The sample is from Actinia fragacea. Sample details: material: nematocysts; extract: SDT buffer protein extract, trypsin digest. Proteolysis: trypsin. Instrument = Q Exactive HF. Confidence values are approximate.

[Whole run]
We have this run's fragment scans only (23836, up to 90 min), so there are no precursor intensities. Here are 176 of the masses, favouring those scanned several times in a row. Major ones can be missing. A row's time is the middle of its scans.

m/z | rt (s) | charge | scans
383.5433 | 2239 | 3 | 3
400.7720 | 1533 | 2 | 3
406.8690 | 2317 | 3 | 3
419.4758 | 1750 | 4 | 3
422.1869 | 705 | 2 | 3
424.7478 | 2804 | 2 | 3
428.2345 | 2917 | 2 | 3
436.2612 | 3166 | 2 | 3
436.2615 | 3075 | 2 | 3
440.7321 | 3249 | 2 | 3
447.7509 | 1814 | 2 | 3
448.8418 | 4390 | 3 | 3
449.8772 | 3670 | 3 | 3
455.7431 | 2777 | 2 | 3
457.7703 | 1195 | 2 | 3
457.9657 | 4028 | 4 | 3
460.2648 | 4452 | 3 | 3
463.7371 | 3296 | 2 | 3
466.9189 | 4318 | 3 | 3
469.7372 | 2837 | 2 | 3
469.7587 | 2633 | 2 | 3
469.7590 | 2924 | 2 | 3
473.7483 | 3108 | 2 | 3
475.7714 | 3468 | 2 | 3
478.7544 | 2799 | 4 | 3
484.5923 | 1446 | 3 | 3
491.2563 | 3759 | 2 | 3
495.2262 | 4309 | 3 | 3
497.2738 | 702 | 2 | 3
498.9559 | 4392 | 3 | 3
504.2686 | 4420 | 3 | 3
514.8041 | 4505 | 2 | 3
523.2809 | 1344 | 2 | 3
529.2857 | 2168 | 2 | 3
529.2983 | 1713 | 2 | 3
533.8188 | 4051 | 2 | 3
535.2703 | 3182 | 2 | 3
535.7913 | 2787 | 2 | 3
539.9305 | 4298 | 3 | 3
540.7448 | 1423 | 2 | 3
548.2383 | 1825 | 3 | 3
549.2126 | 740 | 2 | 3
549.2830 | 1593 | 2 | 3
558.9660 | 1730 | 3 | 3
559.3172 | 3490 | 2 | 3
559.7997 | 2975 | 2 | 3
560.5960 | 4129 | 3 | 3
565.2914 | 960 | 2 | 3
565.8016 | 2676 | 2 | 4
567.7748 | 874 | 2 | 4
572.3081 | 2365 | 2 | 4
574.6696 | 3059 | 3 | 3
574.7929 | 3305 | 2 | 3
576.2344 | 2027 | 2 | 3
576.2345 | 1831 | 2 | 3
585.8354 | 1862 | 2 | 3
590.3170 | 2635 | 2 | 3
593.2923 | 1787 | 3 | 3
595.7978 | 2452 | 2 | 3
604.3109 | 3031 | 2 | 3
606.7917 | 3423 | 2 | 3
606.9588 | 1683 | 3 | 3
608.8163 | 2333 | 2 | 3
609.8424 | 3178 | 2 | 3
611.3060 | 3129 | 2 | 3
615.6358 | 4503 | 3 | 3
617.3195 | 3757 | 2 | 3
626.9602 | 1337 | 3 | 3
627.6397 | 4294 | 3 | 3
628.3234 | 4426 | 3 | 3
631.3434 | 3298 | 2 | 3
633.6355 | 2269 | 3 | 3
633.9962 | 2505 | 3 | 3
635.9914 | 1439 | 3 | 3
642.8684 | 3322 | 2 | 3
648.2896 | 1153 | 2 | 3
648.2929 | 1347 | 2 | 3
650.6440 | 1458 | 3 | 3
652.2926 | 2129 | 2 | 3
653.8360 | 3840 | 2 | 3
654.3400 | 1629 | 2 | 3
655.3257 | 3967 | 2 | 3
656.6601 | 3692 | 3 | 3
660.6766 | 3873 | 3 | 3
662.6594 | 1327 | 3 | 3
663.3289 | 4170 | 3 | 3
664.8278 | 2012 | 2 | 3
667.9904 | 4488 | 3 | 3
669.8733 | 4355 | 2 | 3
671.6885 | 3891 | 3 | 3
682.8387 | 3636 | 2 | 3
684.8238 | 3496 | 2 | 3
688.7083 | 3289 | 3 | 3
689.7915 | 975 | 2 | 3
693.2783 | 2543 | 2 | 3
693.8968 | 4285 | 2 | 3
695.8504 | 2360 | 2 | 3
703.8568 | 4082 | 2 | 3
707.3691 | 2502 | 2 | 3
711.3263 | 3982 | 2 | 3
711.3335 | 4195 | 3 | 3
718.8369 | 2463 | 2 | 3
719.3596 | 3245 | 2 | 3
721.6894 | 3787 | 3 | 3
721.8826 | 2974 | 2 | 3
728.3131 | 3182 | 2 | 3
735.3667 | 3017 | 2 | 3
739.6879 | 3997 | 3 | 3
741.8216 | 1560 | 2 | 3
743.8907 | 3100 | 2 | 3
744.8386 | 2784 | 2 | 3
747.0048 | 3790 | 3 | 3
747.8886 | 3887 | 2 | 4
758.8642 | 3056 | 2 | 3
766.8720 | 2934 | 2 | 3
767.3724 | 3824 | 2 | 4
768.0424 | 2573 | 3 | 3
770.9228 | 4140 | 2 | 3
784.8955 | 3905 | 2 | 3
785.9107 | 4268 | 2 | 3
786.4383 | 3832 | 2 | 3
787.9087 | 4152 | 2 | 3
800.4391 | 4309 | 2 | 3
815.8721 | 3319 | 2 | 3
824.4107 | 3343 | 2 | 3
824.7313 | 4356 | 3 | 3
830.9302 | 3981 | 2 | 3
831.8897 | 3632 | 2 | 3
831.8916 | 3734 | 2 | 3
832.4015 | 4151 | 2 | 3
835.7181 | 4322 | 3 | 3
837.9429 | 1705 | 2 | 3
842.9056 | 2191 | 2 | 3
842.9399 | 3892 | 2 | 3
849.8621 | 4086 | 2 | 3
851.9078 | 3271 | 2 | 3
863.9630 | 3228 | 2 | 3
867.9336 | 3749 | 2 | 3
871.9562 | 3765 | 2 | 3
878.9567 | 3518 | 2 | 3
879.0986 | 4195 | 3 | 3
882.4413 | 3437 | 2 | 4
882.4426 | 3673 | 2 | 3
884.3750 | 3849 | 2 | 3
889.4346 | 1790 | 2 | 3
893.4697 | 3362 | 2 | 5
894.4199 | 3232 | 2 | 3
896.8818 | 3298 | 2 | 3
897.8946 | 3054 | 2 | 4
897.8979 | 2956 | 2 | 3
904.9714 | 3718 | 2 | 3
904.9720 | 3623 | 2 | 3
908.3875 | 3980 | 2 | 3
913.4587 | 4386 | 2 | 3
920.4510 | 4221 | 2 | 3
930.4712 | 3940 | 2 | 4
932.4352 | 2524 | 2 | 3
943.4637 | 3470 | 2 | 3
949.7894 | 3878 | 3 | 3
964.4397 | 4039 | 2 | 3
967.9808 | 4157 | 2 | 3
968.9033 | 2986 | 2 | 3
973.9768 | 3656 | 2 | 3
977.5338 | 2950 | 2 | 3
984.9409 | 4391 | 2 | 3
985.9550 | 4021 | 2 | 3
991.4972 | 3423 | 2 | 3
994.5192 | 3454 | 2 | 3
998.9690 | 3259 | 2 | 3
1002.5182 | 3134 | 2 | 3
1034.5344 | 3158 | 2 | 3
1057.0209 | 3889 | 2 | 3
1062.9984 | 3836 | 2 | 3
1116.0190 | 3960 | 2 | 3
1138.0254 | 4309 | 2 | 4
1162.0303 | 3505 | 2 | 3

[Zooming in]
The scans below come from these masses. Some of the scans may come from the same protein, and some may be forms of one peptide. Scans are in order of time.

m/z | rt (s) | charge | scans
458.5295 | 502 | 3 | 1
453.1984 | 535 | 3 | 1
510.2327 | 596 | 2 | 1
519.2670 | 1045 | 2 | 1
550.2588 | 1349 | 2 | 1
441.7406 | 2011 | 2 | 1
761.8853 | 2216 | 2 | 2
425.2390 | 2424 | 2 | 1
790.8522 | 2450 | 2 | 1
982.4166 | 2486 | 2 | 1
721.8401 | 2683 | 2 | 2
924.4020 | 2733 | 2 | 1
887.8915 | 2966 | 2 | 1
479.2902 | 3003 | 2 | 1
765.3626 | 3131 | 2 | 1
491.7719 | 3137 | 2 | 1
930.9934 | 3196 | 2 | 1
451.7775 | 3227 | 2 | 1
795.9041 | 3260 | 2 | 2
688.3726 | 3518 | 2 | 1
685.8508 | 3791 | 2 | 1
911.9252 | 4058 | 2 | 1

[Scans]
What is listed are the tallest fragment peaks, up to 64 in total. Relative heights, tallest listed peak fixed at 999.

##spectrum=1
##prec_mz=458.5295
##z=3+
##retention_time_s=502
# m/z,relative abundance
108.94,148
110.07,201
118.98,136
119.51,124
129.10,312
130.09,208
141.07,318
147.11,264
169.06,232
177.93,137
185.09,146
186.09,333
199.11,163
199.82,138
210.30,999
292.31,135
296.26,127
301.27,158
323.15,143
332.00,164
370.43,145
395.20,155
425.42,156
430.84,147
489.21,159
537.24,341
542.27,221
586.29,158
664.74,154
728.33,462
Candidate: ANDPTM(+15.99)GEGSNHK, probability 90%
Marked peaks:
| m/z | ion |
|---|---|
| 110.07 | immonium H |
| 129.10 | y1-H2O+ |
| 130.09 | y1-NH3+ |
| 147.11 | y1+ |
| 169.06 | b2-NH3+ |
| 186.09 | b2+ |
| 537.24 | y10++ |
| 542.27 | y5+ |
| 728.33 | y7+ |

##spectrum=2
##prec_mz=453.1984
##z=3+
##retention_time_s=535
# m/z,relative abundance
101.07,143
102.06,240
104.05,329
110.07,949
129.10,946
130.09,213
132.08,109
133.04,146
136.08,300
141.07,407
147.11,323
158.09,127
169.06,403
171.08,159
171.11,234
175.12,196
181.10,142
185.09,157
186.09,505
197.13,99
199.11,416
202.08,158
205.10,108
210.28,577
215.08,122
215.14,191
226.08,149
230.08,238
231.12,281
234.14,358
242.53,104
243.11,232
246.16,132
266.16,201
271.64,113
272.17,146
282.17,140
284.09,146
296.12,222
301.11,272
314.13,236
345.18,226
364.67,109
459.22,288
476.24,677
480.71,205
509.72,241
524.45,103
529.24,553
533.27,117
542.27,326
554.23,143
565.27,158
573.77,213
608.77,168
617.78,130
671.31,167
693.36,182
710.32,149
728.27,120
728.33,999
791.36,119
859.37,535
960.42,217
Against scan 1, the neutral mass is about 15.99 Da lighter. Shared peaks include that scan's b2+, y1+, y5+ and y7+. Moved by the same mass, divided by the ion's charge: that scan's y10++ to 529.24.
Candidate: ANDPTMGEGSNHK, probability 99%
Marked peaks:
| m/z | ion |
|---|---|
| 102.06 | immonium E |
| 104.05 | immonium M |
| 110.07 | immonium H |
| 129.10 | y1-H2O+ |
| 130.09 | y1-NH3+ |
| 147.11 | y1+ |
| 158.09 | a2+ |
| 169.06 | b2-NH3+ |
| 186.09 | b2+ |
| 266.16 | y2-H2O+ |
| 271.64 | y5++ |
| 284.09 | b3-NH3+ |
| 296.12 | int(DPT-H2O) |
| 301.11 | b3+ |
| 314.13 | int(DPT) |
| 364.67 | y7++ |
| 480.71 | y9++ |
| 529.24 | y10++ |
| 542.27 | y5+ |
| 671.31 | y6+ |
| 710.32 | y7-H2O+ |
| 728.33 | y7+ |
| 859.37 | y8+ |
| 960.42 | y9+ |

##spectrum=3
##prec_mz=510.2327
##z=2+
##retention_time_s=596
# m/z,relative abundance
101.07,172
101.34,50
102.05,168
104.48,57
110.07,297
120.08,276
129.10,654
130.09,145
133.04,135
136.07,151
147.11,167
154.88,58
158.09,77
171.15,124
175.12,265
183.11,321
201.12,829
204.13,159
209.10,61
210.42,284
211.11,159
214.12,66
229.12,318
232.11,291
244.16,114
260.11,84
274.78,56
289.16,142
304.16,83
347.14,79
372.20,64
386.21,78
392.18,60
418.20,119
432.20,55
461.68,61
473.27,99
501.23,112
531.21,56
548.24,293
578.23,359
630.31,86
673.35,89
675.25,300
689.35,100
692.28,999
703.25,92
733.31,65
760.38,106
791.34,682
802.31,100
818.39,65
Candidate: EVVNC(+57.02)ENR, probability 99%
Marked peaks:
| m/z | ion |
|---|---|
| 102.05 | a1+ |
| 133.04 | immonium C(cam) |
| 158.09 | y1-NH3+ |
| 175.12 | y1+ |
| 201.12 | a2+ |
| 211.11 | b2-H2O+ |
| 214.12 | int(VN) |
| 229.12 | b2+ |
| 289.16 | y2+ |
| 418.20 | y3+ |
| 578.23 | y4+ |
| 675.25 | y5-NH3+ |
| 692.28 | y5+ |
| 791.34 | y6+ |

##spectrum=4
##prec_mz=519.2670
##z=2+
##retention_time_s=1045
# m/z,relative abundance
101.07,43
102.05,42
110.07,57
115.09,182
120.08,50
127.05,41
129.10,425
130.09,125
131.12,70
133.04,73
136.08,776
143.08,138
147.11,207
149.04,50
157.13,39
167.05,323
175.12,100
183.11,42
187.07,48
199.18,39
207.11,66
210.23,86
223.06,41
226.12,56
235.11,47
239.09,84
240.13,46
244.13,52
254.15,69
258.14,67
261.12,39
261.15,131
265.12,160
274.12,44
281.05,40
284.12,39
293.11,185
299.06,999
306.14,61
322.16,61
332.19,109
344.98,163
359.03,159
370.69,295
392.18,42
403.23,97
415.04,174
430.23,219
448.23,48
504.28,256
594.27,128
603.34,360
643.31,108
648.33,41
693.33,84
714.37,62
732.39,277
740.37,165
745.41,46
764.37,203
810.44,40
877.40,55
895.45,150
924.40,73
Candidate: AAYEVTAANK, probability 99%
Marked peaks:
| m/z | ion |
|---|---|
| 102.05 | immonium E |
| 115.09 | a2+ |
| 129.10 | y1-H2O+ |
| 130.09 | y1-NH3+ |
| 136.08 | immonium Y |
| 143.08 | b2+ |
| 147.11 | y1+ |
| 244.13 | y2-NH3+ |
| 261.15 | y2+ |
| 306.14 | b3+ |
| 332.19 | y3+ |
| 392.18 | int(YEV) |
| 403.23 | y4+ |
| 448.23 | y8++ |
| 504.28 | y5+ |
| 603.34 | y6+ |
| 714.37 | y7-H2O+ |
| 732.39 | y7+ |
| 895.45 | y8+ |

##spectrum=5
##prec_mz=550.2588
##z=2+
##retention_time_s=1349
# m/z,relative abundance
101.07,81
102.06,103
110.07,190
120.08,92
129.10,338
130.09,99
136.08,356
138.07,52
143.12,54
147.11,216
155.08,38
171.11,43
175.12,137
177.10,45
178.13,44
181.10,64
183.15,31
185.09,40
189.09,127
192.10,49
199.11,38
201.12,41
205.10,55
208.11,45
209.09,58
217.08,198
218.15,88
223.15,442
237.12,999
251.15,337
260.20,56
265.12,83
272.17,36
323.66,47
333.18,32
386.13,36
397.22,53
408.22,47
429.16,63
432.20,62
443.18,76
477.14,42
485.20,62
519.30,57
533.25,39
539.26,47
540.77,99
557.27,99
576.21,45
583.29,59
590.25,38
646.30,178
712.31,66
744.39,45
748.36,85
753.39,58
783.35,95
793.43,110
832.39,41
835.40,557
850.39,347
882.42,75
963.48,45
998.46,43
Candidate: TYSNDC(+57.02)VLK, probability 99%
Marked peaks:
| m/z | ion |
|---|---|
| 129.10 | y1-H2O+ |
| 130.09 | y1-NH3+ |
| 136.08 | immonium Y |
| 147.11 | y1+ |
| 237.12 | a2+ |
| 260.20 | y2+ |
| 265.12 | b2+ |
| 477.14 | int(SNDC(+57.02)) |
| 519.30 | y4+ |
| 748.36 | y6+ |
| 835.40 | y7+ |
| 998.46 | y8+ |

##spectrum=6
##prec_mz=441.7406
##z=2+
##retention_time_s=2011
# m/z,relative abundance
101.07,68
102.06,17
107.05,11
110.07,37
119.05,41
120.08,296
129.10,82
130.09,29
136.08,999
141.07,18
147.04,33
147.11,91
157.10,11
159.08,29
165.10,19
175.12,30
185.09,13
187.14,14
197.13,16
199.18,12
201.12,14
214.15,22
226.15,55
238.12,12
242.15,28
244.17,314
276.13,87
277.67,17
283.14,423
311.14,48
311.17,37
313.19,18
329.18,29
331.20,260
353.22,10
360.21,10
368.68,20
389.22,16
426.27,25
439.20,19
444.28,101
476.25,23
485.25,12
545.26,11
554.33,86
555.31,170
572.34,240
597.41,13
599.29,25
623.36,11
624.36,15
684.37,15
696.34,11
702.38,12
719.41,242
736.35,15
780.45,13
Candidate: YFQISPK, probability 99%
Marked peaks:
| m/z | ion |
|---|---|
| 101.07 | immonium Q |
| 120.08 | immonium F |
| 129.10 | y1-H2O+ |
| 130.09 | y1-NH3+ |
| 136.08 | immonium Y |
| 147.11 | y1+ |
| 157.10 | int(SP-CO) |
| 185.09 | int(SP) |
| 201.12 | int(IS) |
| 214.15 | int(QI-CO) |
| 226.15 | y2-H2O+ |
| 242.15 | int(QI) |
| 244.17 | y2+ |
| 276.13 | int(FQ) |
| 277.67 | y5-H2O++ |
| 283.14 | a2+ |
| 311.14 | b2+ |
| 311.17 | int(QIS-H2O) |
| 313.19 | y3-H2O+ |
| 329.18 | int(QIS) |
| 331.20 | y3+ |
| 360.21 | y6++ |
| 389.22 | int(FQI) |
| 426.27 | y4-H2O+ |
| 439.20 | b3+ |
| 444.28 | y4+ |
| 476.25 | int(FQIS) |
| 554.33 | y5-H2O+ |
| 555.31 | y5-NH3+ |
| 572.34 | y5+ |
| 702.38 | y6-NH3+ |
| 719.41 | y6+ |

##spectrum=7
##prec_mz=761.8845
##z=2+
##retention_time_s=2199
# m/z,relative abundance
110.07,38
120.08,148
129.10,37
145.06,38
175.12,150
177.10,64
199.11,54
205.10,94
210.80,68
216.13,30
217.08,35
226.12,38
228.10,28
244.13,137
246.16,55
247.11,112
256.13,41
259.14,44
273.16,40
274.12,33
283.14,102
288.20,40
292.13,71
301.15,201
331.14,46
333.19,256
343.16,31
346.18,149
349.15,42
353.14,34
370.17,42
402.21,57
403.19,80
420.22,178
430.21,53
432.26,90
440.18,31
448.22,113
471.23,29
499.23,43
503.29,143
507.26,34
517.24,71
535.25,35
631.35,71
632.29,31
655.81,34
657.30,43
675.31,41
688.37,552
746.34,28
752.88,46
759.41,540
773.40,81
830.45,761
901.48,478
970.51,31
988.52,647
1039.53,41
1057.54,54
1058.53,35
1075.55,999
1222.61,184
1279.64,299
Candidate: SGVGFSSAAAGQAVSAR, probability 99%
Marked peaks:
| m/z | ion |
|---|---|
| 120.08 | immonium F |
| 145.06 | b2+ |
| 175.12 | y1+ |
| 177.10 | int(GF-CO) |
| 205.10 | int(GF) |
| 216.13 | a3+ |
| 226.12 | b3-H2O+ |
| 244.13 | b3+ |
| 246.16 | y2+ |
| 273.16 | a4+ |
| 274.12 | int(GFS-H2O) |
| 283.14 | b4-H2O+ |
| 292.13 | int(GFS) |
| 301.15 | b4+ |
| 333.19 | y3+ |
| 420.22 | a5+ |
| 430.21 | b5-H2O+ |
| 432.26 | y4+ |
| 448.22 | b5+ |
| 503.29 | y5+ |
| 507.26 | a6+ |
| 517.24 | b6-H2O+ |
| 535.25 | b6+ |
| 631.35 | y6+ |
| 675.31 | b8-H2O+ |
| 688.37 | y7+ |
| 746.34 | b9-H2O+ |
| 752.88 | prec-H2O++ |
| 759.41 | y8+ |
| 830.45 | y9+ |
| 901.48 | y10+ |
| 970.51 | y11-H2O+ |
| 988.52 | y11+ |
| 1057.54 | y12-H2O+ |
| 1058.53 | y12-NH3+ |
| 1075.55 | y12+ |
| 1222.61 | y13+ |
| 1279.64 | y14+ |

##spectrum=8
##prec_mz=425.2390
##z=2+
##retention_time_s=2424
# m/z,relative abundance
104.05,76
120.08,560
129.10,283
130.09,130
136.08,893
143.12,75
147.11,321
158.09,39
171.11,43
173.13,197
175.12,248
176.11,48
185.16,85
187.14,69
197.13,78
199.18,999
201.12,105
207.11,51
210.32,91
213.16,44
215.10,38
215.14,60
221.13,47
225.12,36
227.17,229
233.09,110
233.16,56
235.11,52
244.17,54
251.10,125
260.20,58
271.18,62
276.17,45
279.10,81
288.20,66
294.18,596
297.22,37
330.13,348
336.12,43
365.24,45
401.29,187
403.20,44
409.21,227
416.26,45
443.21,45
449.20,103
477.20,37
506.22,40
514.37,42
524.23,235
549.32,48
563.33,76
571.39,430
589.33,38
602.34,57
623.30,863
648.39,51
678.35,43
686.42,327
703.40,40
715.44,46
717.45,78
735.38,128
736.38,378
Candidate: IIVDDFK, probability 99%
Marked peaks:
| m/z | ion |
|---|---|
| 120.08 | immonium F |
| 129.10 | y1-H2O+ |
| 130.09 | y1-NH3+ |
| 147.11 | y1+ |
| 185.16 | int(IV-CO) |
| 199.18 | a2+ |
| 213.16 | int(IV) |
| 215.10 | int(VD) |
| 227.17 | b2+ |
| 276.17 | y2-H2O+ |
| 294.18 | y2+ |
| 330.13 | int(VDD) |
| 409.21 | y3+ |
| 443.21 | int(IVDD) |
| 477.20 | int(VDDF) |
| 506.22 | y4-H2O+ |
| 524.23 | y4+ |
| 623.30 | y5+ |
| 736.38 | y6+ |
Probable second peptide in the scan: YDGIILR (2+, m/z 425.24): y1+ 175.12, b2+ 279.10, y2+ 288.20, b3+ 336.12, y3+ 401.29, b4+ 449.20, y4+ 514.37, y5+ 571.39, y6+ 686.42

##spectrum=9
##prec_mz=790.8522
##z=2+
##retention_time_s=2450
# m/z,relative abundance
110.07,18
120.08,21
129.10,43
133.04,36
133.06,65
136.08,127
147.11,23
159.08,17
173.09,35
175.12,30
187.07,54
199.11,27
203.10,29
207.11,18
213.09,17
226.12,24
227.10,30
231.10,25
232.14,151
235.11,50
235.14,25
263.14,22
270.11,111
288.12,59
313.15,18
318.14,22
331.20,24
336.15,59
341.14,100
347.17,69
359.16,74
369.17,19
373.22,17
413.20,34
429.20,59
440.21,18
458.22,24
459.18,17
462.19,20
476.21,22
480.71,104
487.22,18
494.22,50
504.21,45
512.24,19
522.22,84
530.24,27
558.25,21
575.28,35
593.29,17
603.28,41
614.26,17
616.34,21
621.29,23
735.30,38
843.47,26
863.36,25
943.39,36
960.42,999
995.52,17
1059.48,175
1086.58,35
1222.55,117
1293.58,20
Candidate: GETAYVPQC(+57.02)LDDGR, probability 99%
Marked peaks:
| m/z | ion |
|---|---|
| 133.04 | immonium C(cam) |
| 136.08 | immonium Y |
| 159.08 | a2+ |
| 173.09 | int(TA) |
| 175.12 | y1+ |
| 187.07 | b2+ |
| 203.10 | int(ET-CO) |
| 207.11 | int(AY-CO) |
| 213.09 | int(ET-H2O) |
| 226.12 | int(PQ) |
| 231.10 | int(ET) |
| 232.14 | y2+ |
| 235.11 | int(AY) |
| 235.14 | int(YV-CO) |
| 263.14 | int(YV) |
| 270.11 | b3-H2O+ |
| 288.12 | b3+ |
| 318.14 | int(TAY-H2O) |
| 336.15 | int(TAY) |
| 341.14 | b4-H2O+ |
| 347.17 | y3+ |
| 359.16 | b4+ |
| 462.19 | y4+ |
| 480.71 | y8++ |
| 494.22 | a5+ |
| 504.21 | b5-H2O+ |
| 522.22 | b5+ |
| 530.24 | y9++ |
| 558.25 | y5-NH3+ |
| 575.28 | y5+ |
| 593.29 | a6+ |
| 603.28 | b6-H2O+ |
| 614.26 | int(PQC(+57.02)LD) |
| 621.29 | b6+ |
| 735.30 | y6+ |
| 863.36 | y7+ |
| 943.39 | y8-NH3+ |
| 960.42 | y8+ |
| 1059.48 | y9+ |
| 1222.55 | y10+ |
| 1293.58 | y11+ |

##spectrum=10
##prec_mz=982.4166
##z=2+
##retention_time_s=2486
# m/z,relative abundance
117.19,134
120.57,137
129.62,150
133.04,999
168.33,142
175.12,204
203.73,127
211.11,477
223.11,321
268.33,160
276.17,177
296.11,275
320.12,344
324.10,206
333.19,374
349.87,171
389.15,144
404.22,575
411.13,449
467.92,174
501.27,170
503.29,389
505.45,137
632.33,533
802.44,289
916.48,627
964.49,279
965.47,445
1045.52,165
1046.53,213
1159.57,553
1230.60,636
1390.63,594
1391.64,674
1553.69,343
Candidate: SYC(+57.02)YC(+57.02)ANENGIEVAGTR, probability 99%
Marked peaks:
| m/z | ion |
|---|---|
| 133.04 | immonium C(cam) |
| 175.12 | y1+ |
| 223.11 | a2+ |
| 276.17 | y2+ |
| 296.11 | int(YC(+57.02)-CO) |
| 324.10 | int(YC(+57.02)) |
| 333.19 | y3+ |
| 404.22 | y4+ |
| 411.13 | b3+ |
| 503.29 | y5+ |
| 632.33 | y6+ |
| 802.44 | y8+ |
| 916.48 | y9+ |
| 1045.52 | y10+ |
| 1046.53 | y10+ iso1 |
| 1159.57 | y11+ |
| 1230.60 | y12+ |
| 1390.63 | y13+ |
| 1391.64 | y13+ iso1 |
| 1553.69 | y14+ |

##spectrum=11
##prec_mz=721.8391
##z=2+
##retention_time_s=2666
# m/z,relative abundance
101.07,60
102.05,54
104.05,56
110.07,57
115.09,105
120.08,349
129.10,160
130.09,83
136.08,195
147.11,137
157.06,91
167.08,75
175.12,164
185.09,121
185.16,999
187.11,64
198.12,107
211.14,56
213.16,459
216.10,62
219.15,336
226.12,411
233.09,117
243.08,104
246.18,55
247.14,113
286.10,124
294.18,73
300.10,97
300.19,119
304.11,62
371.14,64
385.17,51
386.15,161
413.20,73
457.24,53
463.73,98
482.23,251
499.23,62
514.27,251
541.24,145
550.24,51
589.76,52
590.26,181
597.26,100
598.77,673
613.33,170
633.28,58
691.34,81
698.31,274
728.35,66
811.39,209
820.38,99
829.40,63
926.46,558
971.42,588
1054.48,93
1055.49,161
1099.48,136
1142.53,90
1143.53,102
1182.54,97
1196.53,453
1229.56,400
Candidate: FVPQC(+57.02)LTDGSYR, probability 99%
Marked peaks:
| m/z | ion |
|---|---|
| 101.07 | immonium Q |
| 120.08 | immonium F |
| 136.08 | immonium Y |
| 175.12 | y1+ |
| 219.15 | a2+ |
| 247.14 | b2+ |
| 386.15 | int(PQC(+57.02)) |
| 482.23 | y4+ |
| 499.23 | int(PQC(+57.02)L) |
| 541.24 | y9-H2O++ |
| 550.24 | y9++ |
| 589.76 | y10-H2O++ |
| 590.26 | y10-NH3++ |
| 597.26 | y5+ |
| 598.77 | y10++ |
| 698.31 | y6+ |
| 811.39 | y7+ |
| 971.42 | y8+ |
| 1099.48 | y9+ |
| 1196.53 | y10+ |

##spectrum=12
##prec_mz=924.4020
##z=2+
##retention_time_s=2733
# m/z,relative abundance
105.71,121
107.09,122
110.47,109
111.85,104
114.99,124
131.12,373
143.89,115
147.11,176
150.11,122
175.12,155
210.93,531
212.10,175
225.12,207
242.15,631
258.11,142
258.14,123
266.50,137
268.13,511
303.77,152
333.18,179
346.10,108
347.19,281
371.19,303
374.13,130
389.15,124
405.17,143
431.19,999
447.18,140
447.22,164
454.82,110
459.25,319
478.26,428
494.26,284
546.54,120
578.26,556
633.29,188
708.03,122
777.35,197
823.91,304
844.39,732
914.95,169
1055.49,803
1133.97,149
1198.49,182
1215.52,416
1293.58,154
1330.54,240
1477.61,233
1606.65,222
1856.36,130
Candidate: LQEFDC(+57.02)PNPNWNGEK, probability 99%
Marked peaks:
| m/z | ion |
|---|---|
| 147.11 | y1+ |
| 225.12 | b2-NH3+ |
| 242.15 | b2+ |
| 258.14 | y2-H2O+ |
| 333.18 | y3+ |
| 371.19 | b3+ |
| 405.17 | int(QEF) |
| 447.22 | y4+ |
| 633.29 | b5+ |
| 844.39 | y7+ |
| 1055.49 | y9+ |
| 1198.49 | b10-NH3+ |
| 1215.52 | b10+ |
| 1330.54 | y11+ |
| 1477.61 | y12+ |
| 1606.65 | y13+ |

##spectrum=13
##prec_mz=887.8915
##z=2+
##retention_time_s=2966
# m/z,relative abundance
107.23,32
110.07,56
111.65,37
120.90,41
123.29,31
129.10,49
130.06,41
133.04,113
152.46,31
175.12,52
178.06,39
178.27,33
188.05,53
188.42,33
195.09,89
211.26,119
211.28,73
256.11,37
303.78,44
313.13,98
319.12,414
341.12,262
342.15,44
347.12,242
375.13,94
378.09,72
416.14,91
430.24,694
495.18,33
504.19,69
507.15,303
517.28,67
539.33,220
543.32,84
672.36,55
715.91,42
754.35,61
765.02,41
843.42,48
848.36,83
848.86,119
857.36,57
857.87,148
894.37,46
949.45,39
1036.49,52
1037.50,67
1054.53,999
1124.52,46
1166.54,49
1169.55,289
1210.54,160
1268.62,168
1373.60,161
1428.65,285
Candidate: C(+57.02)WC(+57.02)VDPNGNE(+14.02)VPGTR, probability 45%
Marked peaks:
| m/z | ion |
|---|---|
| 133.04 | a1+ |
| 175.12 | y1+ |
| 319.12 | a2+ |
| 347.12 | b2+ |
| 375.13 | int(C(+57.02)VD) |
| 430.24 | y4+ |
| 507.15 | b3+ |
| 672.36 | y6+ |
| 843.42 | y8+ |
| 1037.50 | y10-NH3+ |
| 1054.53 | y10+ |
| 1169.55 | y11+ |
| 1268.62 | y12+ |
| 1428.65 | y13+ |

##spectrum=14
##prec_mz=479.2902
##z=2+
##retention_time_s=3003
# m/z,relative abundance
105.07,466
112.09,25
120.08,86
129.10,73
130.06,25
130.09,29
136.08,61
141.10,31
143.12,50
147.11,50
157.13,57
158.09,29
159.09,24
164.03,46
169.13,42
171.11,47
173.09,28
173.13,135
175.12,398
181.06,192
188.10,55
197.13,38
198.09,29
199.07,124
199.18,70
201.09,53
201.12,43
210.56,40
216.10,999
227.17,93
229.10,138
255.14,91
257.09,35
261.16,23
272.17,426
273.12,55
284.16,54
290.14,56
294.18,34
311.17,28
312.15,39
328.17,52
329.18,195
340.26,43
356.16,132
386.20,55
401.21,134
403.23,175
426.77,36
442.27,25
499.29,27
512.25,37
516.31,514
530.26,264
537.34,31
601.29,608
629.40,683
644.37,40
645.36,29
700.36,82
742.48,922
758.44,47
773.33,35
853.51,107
Candidate: SQLLLLDR, probability 99%
Marked peaks:
| m/z | ion |
|---|---|
| 112.09 | immonium R-NH3 |
| 158.09 | y1-NH3+ |
| 175.12 | y1+ |
| 188.10 | a2+ |
| 198.09 | b2-H2O+ |
| 199.07 | b2-NH3+ |
| 199.18 | int(LL-CO) |
| 216.10 | b2+ |
| 227.17 | int(LL) |
| 273.12 | y2-NH3+ |
| 290.14 | y2+ |
| 311.17 | b3-H2O+ |
| 312.15 | b3-NH3+ |
| 329.18 | b3+ |
| 340.26 | int(LLL) |
| 386.20 | y3-NH3+ |
| 403.23 | y3+ |
| 426.77 | y7-H2O++ |
| 442.27 | b4+ |
| 499.29 | y4-NH3+ |
| 516.31 | y4+ |
| 537.34 | b5-H2O+ |
| 629.40 | y5+ |
| 742.48 | y6+ |
| 853.51 | y7-NH3+ |

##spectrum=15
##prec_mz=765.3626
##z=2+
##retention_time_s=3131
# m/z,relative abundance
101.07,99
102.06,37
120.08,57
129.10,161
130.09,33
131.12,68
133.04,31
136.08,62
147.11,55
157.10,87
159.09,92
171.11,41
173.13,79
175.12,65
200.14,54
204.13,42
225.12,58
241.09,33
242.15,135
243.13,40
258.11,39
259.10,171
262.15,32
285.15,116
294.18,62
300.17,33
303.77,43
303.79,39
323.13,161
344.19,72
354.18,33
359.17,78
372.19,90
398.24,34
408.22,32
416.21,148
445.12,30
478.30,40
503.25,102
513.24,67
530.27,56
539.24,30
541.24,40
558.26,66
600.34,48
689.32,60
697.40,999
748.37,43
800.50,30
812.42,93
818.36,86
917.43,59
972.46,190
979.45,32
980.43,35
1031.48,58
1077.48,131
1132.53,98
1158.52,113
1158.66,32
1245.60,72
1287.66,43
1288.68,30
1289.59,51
Candidate: GSNLWC(+57.02)DPPAGLSR, probability 99%
Marked peaks:
| m/z | ion |
|---|---|
| 133.04 | immonium C(cam) |
| 159.09 | immonium W |
| 175.12 | y1+ |
| 241.09 | b3-H2O+ |
| 242.15 | int(AGL) |
| 259.10 | b3+ |
| 262.15 | y2+ |
| 344.19 | a4+ |
| 354.18 | b4-H2O+ |
| 372.19 | b4+ |
| 530.27 | a5+ |
| 541.24 | b5-NH3+ |
| 558.26 | b5+ |
| 600.34 | y6+ |
| 697.40 | y7+ |
| 812.42 | y8+ |
| 972.46 | y9+ |
| 1158.52 | y10+ |

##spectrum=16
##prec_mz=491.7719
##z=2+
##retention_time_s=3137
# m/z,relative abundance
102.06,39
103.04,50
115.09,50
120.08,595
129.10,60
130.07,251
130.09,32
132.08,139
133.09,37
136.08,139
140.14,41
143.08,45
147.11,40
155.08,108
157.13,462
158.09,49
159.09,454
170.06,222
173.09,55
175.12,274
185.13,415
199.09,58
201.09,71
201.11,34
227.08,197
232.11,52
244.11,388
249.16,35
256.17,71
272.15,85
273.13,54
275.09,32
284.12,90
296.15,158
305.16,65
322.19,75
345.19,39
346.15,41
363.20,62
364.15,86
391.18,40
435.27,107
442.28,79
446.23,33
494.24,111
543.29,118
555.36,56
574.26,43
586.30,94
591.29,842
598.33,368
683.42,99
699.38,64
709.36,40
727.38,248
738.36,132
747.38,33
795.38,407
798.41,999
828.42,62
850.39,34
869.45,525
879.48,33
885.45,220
Candidate: LAAEYLFR, probability 99%
Marked peaks:
| m/z | ion |
|---|---|
| 102.06 | immonium E |
| 115.09 | int(AA-CO) |
| 120.08 | immonium F |
| 136.08 | immonium Y |
| 143.08 | int(AA) |
| 157.13 | a2+ |
| 158.09 | y1-NH3+ |
| 173.09 | int(AE-CO) |
| 175.12 | y1+ |
| 185.13 | b2+ |
| 201.09 | int(AE) |
| 256.17 | b3+ |
| 305.16 | y2-NH3+ |
| 322.19 | y2+ |
| 364.15 | int(AEY) |
| 435.27 | y3+ |
| 598.33 | y4+ |
| 709.36 | y5-H2O+ |
| 727.38 | y5+ |
| 798.41 | y6+ |
| 869.45 | y7+ |
Probable second peptide in the scan: WGFPMTSR (2+, m/z 491.24): b2+ 244.11, y3+ 363.20, b3+ 391.18, y4+ 494.24, y5+ 591.29, y6+ 738.36, y7+ 795.38

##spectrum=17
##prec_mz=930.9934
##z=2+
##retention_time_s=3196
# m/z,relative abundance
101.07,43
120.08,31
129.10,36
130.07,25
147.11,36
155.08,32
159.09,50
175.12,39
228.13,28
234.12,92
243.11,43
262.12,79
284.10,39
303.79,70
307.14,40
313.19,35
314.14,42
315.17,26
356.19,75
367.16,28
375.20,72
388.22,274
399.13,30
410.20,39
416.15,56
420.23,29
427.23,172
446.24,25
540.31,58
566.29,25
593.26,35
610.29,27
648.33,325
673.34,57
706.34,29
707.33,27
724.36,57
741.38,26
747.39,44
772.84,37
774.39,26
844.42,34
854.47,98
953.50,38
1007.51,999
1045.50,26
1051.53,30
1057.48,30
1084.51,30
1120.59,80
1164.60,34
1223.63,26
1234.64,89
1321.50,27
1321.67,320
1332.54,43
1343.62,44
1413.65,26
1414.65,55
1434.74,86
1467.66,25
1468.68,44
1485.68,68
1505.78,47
Candidate: LNQAISNIPYVPTSSTR, probability 99%
Marked peaks:
| m/z | ion |
|---|---|
| 101.07 | immonium Q |
| 175.12 | y1+ |
| 228.13 | b2+ |
| 243.11 | int(NQ) |
| 313.19 | int(QAI) |
| 314.14 | int(NQA) |
| 315.17 | int(ISN) |
| 356.19 | b3+ |
| 410.20 | b4-NH3+ |
| 427.23 | b4+ |
| 540.31 | b5+ |
| 648.33 | y6+ |
| 724.36 | b7-NH3+ |
| 741.38 | b7+ |
| 747.39 | y7+ |
| 854.47 | b8+ |
| 1007.51 | y9+ |
| 1120.59 | y10+ |
| 1234.64 | y11+ |
| 1321.67 | y12+ |
| 1434.74 | y13+ |
| 1505.78 | y14+ |

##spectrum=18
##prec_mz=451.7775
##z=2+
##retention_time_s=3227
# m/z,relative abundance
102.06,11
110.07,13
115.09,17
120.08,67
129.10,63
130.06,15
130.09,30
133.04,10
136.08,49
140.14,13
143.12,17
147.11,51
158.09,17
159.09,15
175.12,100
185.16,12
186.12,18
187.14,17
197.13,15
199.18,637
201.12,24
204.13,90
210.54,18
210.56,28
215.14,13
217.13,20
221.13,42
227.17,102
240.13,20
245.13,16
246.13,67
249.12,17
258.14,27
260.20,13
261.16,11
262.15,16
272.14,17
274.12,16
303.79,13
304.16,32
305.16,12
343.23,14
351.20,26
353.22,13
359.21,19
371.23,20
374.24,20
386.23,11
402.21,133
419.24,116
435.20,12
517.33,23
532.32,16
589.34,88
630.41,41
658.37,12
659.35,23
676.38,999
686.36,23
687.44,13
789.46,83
Candidate: LISGLPFR, probability 99%
Marked peaks:
| m/z | ion |
|---|---|
| 120.08 | immonium F |
| 158.09 | y1-NH3+ |
| 175.12 | y1+ |
| 199.18 | a2+ |
| 201.12 | int(IS) |
| 217.13 | int(PF-CO) |
| 227.17 | b2+ |
| 240.13 | int(ISG-H2O) |
| 245.13 | int(PF) |
| 258.14 | int(ISG) |
| 305.16 | y2-NH3+ |
| 343.23 | a4+ |
| 353.22 | b4-H2O+ |
| 371.23 | b4+ |
| 386.23 | y7-H2O++ |
| 402.21 | y3-NH3+ |
| 419.24 | y3+ |
| 532.32 | y4+ |
| 589.34 | y5+ |
| 658.37 | y6-H2O+ |
| 659.35 | y6-NH3+ |
| 676.38 | y6+ |
| 789.46 | y7+ |

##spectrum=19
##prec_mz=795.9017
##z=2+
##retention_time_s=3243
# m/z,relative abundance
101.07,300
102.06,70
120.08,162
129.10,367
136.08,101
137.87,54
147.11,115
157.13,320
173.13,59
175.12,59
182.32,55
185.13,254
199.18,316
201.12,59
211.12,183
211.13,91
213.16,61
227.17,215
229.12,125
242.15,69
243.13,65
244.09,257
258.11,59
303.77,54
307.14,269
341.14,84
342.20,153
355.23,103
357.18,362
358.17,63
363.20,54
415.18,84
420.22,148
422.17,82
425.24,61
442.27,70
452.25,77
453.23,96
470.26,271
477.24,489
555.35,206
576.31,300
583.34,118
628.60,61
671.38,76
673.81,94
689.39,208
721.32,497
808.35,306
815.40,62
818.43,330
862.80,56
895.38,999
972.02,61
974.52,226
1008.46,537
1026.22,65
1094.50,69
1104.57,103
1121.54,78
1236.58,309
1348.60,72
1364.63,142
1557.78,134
Candidate: LLQDLISSPTTDC(+57.02)K, probability 90%
Marked peaks:
| m/z | ion |
|---|---|
| 101.07 | immonium Q |
| 129.10 | y1-H2O+ |
| 147.11 | y1+ |
| 173.13 | int(IS-CO) |
| 199.18 | a2+ |
| 201.12 | int(IS) |
| 227.17 | b2+ |
| 229.12 | int(DL) |
| 242.15 | int(LQ) |
| 244.09 | int(QD) |
| 307.14 | y2+ |
| 342.20 | int(DLI) |
| 355.23 | b3+ |
| 357.18 | int(LQD) |
| 415.18 | int(PTTD) |
| 422.17 | y3+ |
| 442.27 | a4+ |
| 452.25 | b4-H2O+ |
| 453.23 | b4-NH3+ |
| 470.26 | b4+ |
| 555.35 | a5+ |
| 583.34 | b5+ |
| 673.81 | y12-H2O++ |
| 721.32 | y6+ |
| 808.35 | y7+ |
| 895.38 | y8+ |
| 1008.46 | y9+ |
| 1121.54 | y10+ |
| 1236.58 | y11+ |
| 1364.63 | y12+ |
Probable second peptide in the scan: ALEQSGLKPDQLEGVEIVGGSTR (3+, m/z 795.09): y1+ 175.12, b2+ 185.13, y3+ 363.20, y4+ 420.22, y5+ 477.24, y6+ 576.31, y7+ 689.39, y8+ 818.43, y10+ 974.52

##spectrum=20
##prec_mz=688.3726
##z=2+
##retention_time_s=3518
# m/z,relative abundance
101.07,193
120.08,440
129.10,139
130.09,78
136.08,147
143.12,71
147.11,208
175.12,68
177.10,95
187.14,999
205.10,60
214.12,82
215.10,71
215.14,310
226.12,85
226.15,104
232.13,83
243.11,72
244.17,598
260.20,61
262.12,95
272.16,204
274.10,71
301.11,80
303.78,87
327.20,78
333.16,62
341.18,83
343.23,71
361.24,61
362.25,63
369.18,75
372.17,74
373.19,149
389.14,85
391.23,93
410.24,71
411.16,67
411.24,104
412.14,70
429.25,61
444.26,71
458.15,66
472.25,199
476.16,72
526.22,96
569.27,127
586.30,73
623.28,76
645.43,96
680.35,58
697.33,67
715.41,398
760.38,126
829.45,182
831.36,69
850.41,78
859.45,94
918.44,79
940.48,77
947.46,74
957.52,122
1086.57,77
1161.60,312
Candidate: TLGFQNPGAFVPK, probability 99%
Marked peaks:
| m/z | ion |
|---|---|
| 101.07 | immonium Q |
| 120.08 | immonium F |
| 129.10 | y1-H2O+ |
| 130.09 | y1-NH3+ |
| 147.11 | y1+ |
| 177.10 | int(GF-CO) |
| 187.14 | a2+ |
| 205.10 | int(GF) |
| 215.14 | b2+ |
| 226.12 | int(PGA) |
| 226.15 | y2-H2O+ |
| 243.11 | int(QN) |
| 244.17 | y2+ |
| 272.16 | b3+ |
| 333.16 | int(GFQ) |
| 343.23 | y3+ |
| 373.19 | int(PGAF) |
| 472.25 | int(PGAFV) |
| 715.41 | y7+ |
| 829.45 | y8+ |
| 940.48 | y9-NH3+ |
| 957.52 | y9+ |
| 1161.60 | y11+ |

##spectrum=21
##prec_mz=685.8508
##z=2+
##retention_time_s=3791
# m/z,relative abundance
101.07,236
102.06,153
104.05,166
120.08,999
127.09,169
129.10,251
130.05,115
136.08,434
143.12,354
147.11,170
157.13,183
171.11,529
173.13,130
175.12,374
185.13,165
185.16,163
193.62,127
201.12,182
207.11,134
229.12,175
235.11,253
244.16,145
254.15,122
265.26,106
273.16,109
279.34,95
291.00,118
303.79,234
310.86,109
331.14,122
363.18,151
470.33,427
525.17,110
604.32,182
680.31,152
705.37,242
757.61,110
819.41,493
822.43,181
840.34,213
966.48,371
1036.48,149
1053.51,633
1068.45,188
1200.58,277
Candidate: VAFSFNTLQGMR, probability 99%
Marked peaks:
| m/z | ion |
|---|---|
| 101.07 | immonium Q |
| 104.05 | immonium M |
| 120.08 | immonium F |
| 143.12 | a2+ |
| 171.11 | b2+ |
| 175.12 | y1+ |
| 207.11 | int(FS-CO) |
| 235.11 | int(FS) |
| 363.18 | y3+ |
| 604.32 | y5+ |
| 705.37 | y6+ |
| 819.41 | y7+ |
| 966.48 | y8+ |
| 1036.48 | y9-NH3+ |
| 1053.51 | y9+ |
| 1200.58 | y10+ |

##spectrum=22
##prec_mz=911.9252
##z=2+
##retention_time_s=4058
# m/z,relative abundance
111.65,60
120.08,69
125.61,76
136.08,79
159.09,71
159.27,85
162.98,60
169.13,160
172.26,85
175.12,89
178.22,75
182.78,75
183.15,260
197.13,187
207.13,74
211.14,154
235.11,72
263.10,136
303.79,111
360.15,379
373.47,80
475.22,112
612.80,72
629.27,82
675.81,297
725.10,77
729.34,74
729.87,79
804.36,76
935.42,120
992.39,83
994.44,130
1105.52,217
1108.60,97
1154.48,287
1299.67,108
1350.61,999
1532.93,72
Candidate: DFPIPVC(+57.02)DENGQYLR, probability 90%
Marked peaks:
| m/z | ion |
|---|---|
| 120.08 | immonium F |
| 136.08 | immonium Y |
| 169.13 | int(PV-CO) |
| 175.12 | y1+ |
| 183.15 | int(PI-CO) |
| 197.13 | int(PV) |
| 211.14 | int(PI) |
| 235.11 | a2+ |
| 263.10 | b2+ |
| 360.15 | b3+ |
| 675.81 | y11++ |
| 994.44 | y8+ |
| 1154.48 | y9+ |
| 1350.61 | y11+ |

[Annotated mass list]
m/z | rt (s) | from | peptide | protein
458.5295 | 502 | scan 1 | ANDPTM(+15.99)GEGSNHK | Syntaxin-binding protein 1-like isoform X1 (A0A6P8IPR0)
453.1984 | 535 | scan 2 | ANDPTMGEGSNHK | Syntaxin-binding protein 1-like isoform X1 (A0A6P8IPR0)
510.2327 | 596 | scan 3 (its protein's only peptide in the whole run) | EVVNC(+57.02)ENR | Tetratricopeptide repeat protein 28-like (A0A6P8HJE9) (rests on one peptide)
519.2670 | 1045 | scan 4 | AAYEVTAANK | Syntaxin-binding protein 1-like isoform X1 (A0A6P8IPR0)
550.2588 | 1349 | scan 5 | TYSNDC(+57.02)VLK | Uncharacterized protein LOC116307005 (A0A6P8J4T9)
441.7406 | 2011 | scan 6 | YFQISPK | Uncharacterized protein LOC116307005 (A0A6P8J4T9)
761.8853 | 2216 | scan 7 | SGVGFSSAAAGQAVSAR | Syntaxin-binding protein 1-like isoform X1 (A0A6P8IPR0)
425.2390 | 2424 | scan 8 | IIVDDFK | Syntaxin-binding protein 1-like isoform X1 (A0A6P8IPR0)
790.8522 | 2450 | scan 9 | GETAYVPQC(+57.02)LDDGR | Uncharacterized protein LOC116307005 (A0A6P8J4T9)
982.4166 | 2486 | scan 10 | SYC(+57.02)YC(+57.02)ANENGIEVAGTR | Uncharacterized protein LOC116307005 (A0A6P8J4T9)
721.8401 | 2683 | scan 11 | FVPQC(+57.02)LTDGSYR | Uncharacterized protein LOC116307005 (A0A6P8J4T9)
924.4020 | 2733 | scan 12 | LQEFDC(+57.02)PNPNWNGEK | Uncharacterized protein LOC116295202 isoform X3 (A0A6P8I1R0)
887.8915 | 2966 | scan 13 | C(+57.02)WC(+57.02)VDPNGNE(+14.02)VPGTR (only a guess) | Uncharacterized protein LOC116307005 (A0A6P8J4T9), if the peptide is right
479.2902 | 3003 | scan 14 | SQLLLLDR | Syntaxin-binding protein 1-like isoform X1 (A0A6P8IPR0)
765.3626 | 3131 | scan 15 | GSNLWC(+57.02)DPPAGLSR | Uncharacterized protein LOC116307005 (A0A6P8J4T9)
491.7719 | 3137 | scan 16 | LAAEYLFR | Uncharacterized protein LOC116307005 (A0A6P8J4T9)
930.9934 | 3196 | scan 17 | LNQAISNIPYVPTSSTR | Uncharacterized protein LOC116307005 (A0A6P8J4T9)
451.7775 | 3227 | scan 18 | LISGLPFR | Uncharacterized protein LOC116307005 (A0A6P8J4T9)
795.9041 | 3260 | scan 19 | LLQDLISSPTTDC(+57.02)K | Uncharacterized protein LOC116295202 isoform X3 (A0A6P8I1R0)
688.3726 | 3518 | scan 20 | TLGFQNPGAFVPK | Uncharacterized protein LOC116307005 (A0A6P8J4T9)
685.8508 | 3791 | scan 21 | VAFSFNTLQGMR | Uncharacterized protein LOC116307005 (A0A6P8J4T9)
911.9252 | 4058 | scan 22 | DFPIPVC(+57.02)DENGQYLR | Uncharacterized protein LOC116307005 (A0A6P8J4T9)

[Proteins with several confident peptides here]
- Scans 1, 2, 4, 7, 8 and 14: 5 peptides of Syntaxin-binding protein 1-like isoform X1 (LOC116303454, A0A6P8IPR0, Actinia tenebrosa). These scans cover residues 83-89, 209-221, 224-231, 500-516 and 551-560 of its 587 residues.
- Scans 5, 6, 9, 10, 11, 15, 16, 17, 18, 20, 21 and 22: 12 peptides of Uncharacterized protein LOC116307005 (LOC116307005, A0A6P8J4T9, Actinia tenebrosa). These scans cover residues 1178-1194, 1885-1897, 3492-3505, 3663-3676, 4444-4458, 4522-4533, 5061-5077, 5084-5091, 5244-5255, 5264-5271, 6642-6650 and 7599-7605 of its 7743 residues. Scan 13 may belong here too.
- Scans 12 and 19: 2 peptides of Uncharacterized protein LOC116295202 isoform X3 (LOC116295202, A0A6P8I1R0, Actinia tenebrosa). These scans cover residues 65-78 and 165-179 of its 526 residues.